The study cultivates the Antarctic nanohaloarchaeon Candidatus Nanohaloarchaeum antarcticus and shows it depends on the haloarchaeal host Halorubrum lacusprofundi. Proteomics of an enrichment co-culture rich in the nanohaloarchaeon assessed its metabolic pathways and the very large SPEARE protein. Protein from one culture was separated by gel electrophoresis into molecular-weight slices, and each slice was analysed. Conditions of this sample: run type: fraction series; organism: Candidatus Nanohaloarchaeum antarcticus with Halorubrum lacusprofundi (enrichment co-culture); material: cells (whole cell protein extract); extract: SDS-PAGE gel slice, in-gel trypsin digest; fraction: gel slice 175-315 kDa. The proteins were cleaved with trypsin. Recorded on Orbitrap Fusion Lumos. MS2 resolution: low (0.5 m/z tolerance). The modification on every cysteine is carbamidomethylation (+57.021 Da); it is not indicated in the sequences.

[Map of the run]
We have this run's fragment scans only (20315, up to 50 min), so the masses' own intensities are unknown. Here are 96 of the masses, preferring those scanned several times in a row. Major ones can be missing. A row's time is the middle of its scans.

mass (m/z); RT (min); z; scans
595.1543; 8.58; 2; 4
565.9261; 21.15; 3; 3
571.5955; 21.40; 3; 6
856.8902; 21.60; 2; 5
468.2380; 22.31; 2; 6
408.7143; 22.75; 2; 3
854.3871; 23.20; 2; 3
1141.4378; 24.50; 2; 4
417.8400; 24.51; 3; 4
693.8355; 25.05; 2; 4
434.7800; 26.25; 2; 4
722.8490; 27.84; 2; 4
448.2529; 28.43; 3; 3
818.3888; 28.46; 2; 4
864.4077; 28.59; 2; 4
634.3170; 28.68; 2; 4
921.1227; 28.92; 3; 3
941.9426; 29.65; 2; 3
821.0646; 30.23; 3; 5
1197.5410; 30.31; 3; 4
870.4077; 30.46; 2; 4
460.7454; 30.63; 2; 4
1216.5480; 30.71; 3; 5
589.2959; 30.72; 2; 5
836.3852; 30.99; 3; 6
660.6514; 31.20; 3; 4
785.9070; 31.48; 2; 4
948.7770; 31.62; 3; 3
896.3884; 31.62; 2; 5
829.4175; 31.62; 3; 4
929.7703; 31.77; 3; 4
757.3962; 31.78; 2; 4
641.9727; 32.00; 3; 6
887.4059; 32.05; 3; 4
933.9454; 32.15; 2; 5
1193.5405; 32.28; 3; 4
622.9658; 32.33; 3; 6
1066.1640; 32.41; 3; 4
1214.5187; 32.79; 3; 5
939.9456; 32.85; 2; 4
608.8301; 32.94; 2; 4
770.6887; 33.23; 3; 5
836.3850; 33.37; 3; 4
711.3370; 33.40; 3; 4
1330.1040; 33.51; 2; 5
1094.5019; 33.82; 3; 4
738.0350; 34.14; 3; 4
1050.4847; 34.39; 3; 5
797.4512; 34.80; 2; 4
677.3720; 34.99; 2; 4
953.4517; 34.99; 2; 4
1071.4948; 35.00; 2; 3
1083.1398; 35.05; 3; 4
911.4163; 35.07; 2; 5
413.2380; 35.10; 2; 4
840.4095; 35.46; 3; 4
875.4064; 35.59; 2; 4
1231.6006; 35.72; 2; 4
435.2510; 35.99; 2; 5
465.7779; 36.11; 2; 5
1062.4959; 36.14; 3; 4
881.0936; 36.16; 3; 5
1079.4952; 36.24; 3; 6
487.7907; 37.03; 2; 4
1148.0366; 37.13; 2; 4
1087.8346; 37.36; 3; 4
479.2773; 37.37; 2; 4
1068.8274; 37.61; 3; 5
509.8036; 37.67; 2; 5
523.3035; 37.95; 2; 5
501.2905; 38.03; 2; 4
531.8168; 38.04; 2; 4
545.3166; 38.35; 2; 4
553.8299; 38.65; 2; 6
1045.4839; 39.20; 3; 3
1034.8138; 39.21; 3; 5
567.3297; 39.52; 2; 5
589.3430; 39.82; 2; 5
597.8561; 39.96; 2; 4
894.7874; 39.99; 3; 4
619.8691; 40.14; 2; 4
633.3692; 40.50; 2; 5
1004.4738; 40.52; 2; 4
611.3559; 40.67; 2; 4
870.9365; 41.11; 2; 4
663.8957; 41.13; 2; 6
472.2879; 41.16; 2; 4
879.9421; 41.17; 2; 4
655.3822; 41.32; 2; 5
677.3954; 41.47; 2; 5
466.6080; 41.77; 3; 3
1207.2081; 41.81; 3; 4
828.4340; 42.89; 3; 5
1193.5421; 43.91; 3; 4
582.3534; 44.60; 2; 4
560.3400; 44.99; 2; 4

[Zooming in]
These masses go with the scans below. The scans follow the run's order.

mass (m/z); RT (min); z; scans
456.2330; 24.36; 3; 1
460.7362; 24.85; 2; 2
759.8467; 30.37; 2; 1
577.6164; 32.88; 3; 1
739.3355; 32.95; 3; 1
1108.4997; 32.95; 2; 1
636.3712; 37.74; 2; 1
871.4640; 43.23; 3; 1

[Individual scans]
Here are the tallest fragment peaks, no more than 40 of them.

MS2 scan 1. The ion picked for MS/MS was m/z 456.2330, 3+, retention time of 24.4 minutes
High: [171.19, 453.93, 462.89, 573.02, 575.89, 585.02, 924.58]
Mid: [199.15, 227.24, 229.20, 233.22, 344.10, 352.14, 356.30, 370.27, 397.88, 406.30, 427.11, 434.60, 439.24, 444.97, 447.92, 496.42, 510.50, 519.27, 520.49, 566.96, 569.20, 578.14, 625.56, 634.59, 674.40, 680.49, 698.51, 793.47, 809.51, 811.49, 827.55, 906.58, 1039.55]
Annotated peaks: 233.22 -> y2 +TI, 370.27 -> y3 +H, 698.51 -> y6 +EAK, 827.55 -> y7 +E, 924.58 -> y8 +P, 462.89 -> y8++, 1039.55 -> y9 +D, 520.49 -> y9++, 585.02 -> y10++ +E, 634.59 -> y11++ +V, 199.15 -> b2 +VV, 680.49 -> y6-H2O, 809.51 -> y7-H2O, 906.58 -> y8-H2O, 453.93 -> y8-H2O++, 575.89 -> y10-H2O++, 625.56 -> y11-H2O++, 171.19 -> a2
Top candidate: VVEDPEEAKHTI
Match probability: 0.99
Could also be: none

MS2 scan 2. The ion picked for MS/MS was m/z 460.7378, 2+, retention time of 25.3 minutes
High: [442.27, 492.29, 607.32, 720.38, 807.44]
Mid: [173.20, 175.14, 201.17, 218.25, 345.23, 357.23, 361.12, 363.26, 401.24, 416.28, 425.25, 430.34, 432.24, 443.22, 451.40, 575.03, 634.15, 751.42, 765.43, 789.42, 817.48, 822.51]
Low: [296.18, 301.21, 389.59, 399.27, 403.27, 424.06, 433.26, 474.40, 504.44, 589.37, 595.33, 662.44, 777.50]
Annotated peaks: 175.14 -> y1 +R, 363.26 -> y3 +TS, 492.29 -> y4 +E, 607.32 -> y5 +D, 720.38 -> y6 +L, 807.44 -> y7 +S, 201.17 -> b2 +LS, 345.23 -> y3-H2O, 589.37 -> y5-H2O, 789.42 -> y7-H2O, 296.18 -> b3-H2O, 173.20 -> a2, 401.24 -> a4
Top candidate: LSLDETSR
Match probability: 0.99
Could also be: none

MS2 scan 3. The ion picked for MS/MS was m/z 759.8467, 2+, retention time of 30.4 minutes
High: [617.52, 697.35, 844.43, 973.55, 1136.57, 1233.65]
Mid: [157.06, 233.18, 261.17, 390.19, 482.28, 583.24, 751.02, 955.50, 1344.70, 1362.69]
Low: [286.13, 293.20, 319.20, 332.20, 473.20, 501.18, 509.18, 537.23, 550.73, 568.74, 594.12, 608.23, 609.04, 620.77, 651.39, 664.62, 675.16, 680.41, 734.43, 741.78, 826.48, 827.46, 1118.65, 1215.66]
Annotated peaks: 319.20 -> y3 +GSR, 482.28 -> y4 +Y, 583.24 -> y5 +T, 697.35 -> y6 +N, 844.43 -> y7 +F, 973.55 -> y8 +E, 1136.57 -> y9 +Y, 1233.65 -> y10 +P, 617.52 -> y10++, 1362.69 -> y11 +E, 680.41 -> y6-NH3, 826.48 -> y7-H2O, 827.46 -> y7-NH3, 955.50 -> y8-H2O, 1118.65 -> y9-H2O, 1215.66 -> y10-H2O, 751.02 -> parent-H2O++
Top candidate: GVEPYEFNTYGSR
Match probability: 0.99
Could also be: none

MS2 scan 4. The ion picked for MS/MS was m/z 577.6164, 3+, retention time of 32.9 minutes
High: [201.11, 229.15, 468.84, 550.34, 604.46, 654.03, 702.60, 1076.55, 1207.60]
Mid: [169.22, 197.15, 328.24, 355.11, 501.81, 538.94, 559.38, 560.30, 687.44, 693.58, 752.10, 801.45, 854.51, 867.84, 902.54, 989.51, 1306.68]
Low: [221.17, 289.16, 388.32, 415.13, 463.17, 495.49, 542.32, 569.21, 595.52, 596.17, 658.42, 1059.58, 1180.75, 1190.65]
Annotated peaks: 550.34 -> y4, 687.44 -> y5 +H, 801.45 -> y6 +N, 902.54 -> y7 +T, 989.51 -> y8 +S, 495.49 -> y8++, 1076.55 -> y9 +S, 538.94 -> y9++, 1207.60 -> y10 +M, 604.46 -> y10++, 1306.68 -> y11 +V, 654.03 -> y11++, 702.60 -> y12++ +P, 468.84 -> y12+++, 752.10 -> y13++ +V, 501.81 -> y13+++, 229.15 -> b2 +DI, 328.24 -> b3 +V, 415.13 -> b8++, 289.16 -> y2-NH3, 1059.58 -> y9-NH3, 1190.65 -> y10-NH3, 595.52 -> y10-H2O++, 693.58 -> y12-H2O++, 201.11 -> a2
Top candidate: DIVPVMSSTNHPFMR
Match probability: 0.99
Could also be: none

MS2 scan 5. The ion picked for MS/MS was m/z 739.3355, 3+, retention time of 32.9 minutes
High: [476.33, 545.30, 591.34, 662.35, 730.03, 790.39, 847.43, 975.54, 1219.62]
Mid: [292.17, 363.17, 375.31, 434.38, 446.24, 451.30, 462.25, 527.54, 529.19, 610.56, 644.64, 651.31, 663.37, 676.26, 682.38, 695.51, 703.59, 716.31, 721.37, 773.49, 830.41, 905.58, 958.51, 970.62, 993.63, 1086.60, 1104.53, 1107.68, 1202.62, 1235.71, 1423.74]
Annotated peaks: 375.31 -> y3 +AER, 476.33 -> y4 +T, 591.34 -> y5 +D, 790.39 -> y7 +QA, 847.43 -> y8 +G, 975.54 -> y9 +Q, 1104.53 -> y10 +E, 1219.62 -> y11 +D, 610.56 -> y11++, 1423.74 -> y13 +GF, 292.17 -> b3 +YGA, 363.17 -> b4 +A, 462.25 -> b5 +V, 830.41 -> y8-NH3, 958.51 -> y9-NH3, 545.30 -> b6-H2O, 676.26 -> b13-H2O++, 662.35 -> y6 or b7
Top candidate: YGAAVTVMGFDEQGQADTAER
Match probability: 0.99
Could also be: none

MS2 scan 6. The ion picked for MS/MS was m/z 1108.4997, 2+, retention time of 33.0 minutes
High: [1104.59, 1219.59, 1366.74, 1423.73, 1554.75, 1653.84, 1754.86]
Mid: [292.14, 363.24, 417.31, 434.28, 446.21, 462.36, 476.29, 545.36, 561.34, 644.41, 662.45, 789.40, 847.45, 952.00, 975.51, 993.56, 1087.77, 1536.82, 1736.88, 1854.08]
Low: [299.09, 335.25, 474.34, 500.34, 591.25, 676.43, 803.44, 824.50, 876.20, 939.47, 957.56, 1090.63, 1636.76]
Same neutral mass as scan 5, in a different charge state and at about the same time. Shared peaks include that scan's b5, y4, y5, y8, y9, y10, y11 and y13.
Annotated peaks: 476.29 -> y4, 591.25 -> y5 +D, 847.45 -> y8 +GQA, 975.51 -> y9 +Q, 1104.59 -> y10 +E, 1219.59 -> y11 +D, 1366.74 -> y12 +F, 1423.73 -> y13 +G, 1554.75 -> y14 +M, 1653.84 -> y15 +V, 1754.86 -> y16 +T, 1854.08 -> y17 +V, 292.14 -> b3 +YGA, 363.24 -> b4 +A, 462.36 -> b5 +V, 957.56 -> y9-H2O, 1636.76 -> y15-NH3, 1736.88 -> y16-H2O, 545.36 -> b6-H2O, 335.25 -> a4, 434.28 -> a5, 662.45 -> y6 or b7
Top candidate: YGAAVTVMGFDEQGQADTAER
Match probability: 0.99
Could also be: none

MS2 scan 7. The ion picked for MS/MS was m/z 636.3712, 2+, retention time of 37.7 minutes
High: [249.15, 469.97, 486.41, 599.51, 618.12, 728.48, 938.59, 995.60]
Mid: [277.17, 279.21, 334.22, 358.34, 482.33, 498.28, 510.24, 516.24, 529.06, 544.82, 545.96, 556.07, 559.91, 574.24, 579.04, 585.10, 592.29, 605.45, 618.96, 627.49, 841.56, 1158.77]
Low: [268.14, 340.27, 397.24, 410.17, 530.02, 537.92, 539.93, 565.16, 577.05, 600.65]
Annotated peaks: 486.41 -> y4, 599.51 -> y5 +L, 728.48 -> y6 +E, 841.56 -> y7 +L, 938.59 -> y8 +P, 469.97 -> y8++, 995.60 -> y9 +G, 498.28 -> y9++, 1158.77 -> y10 +Y, 277.17 -> b2 +LY, 334.22 -> b3 +G, 249.15 -> a2, 627.49 -> parent-H2O++, 600.65 -> y5 isotope
Top candidate: LYGPLELPLTR
Match probability: 0.99
Could also be: none

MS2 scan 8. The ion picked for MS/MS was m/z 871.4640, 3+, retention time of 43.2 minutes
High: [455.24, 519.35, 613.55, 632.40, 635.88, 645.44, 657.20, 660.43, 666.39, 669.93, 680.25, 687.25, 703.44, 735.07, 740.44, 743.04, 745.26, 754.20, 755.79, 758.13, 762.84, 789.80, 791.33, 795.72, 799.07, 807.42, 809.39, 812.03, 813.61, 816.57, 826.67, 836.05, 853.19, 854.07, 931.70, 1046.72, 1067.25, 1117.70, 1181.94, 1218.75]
Annotated peaks: 519.35 -> y5, 632.40 -> y6 +I, 703.44 -> y7 +A, 816.57 -> y8 +L, 931.70 -> y9 +D, 1046.72 -> y10 +D, 1117.70 -> y11 +A, 1218.75 -> y12 +T, 666.39 -> y13++ +L, 455.24 -> b5, 1067.25 -> b22-H2O++
Top candidate: NVLGAPIVSDLDSLTADDLAIGTVSR
Match probability: 0.90
Could also be: none

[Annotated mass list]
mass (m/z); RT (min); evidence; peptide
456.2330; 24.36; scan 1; VVEDPEEAKHTI
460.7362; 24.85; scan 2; LSLDETSR
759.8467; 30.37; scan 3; GVEPYEFNTYGSR
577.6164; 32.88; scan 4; DIVPVMSSTNHPFMR
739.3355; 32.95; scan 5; YGAAVTVMGFDEQGQADTAER
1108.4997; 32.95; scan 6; YGAAVTVMGFDEQGQADTAER
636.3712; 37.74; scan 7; LYGPLELPLTR
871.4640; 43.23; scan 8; NVLGAPIVSDLDSLTADDLAIGTVSR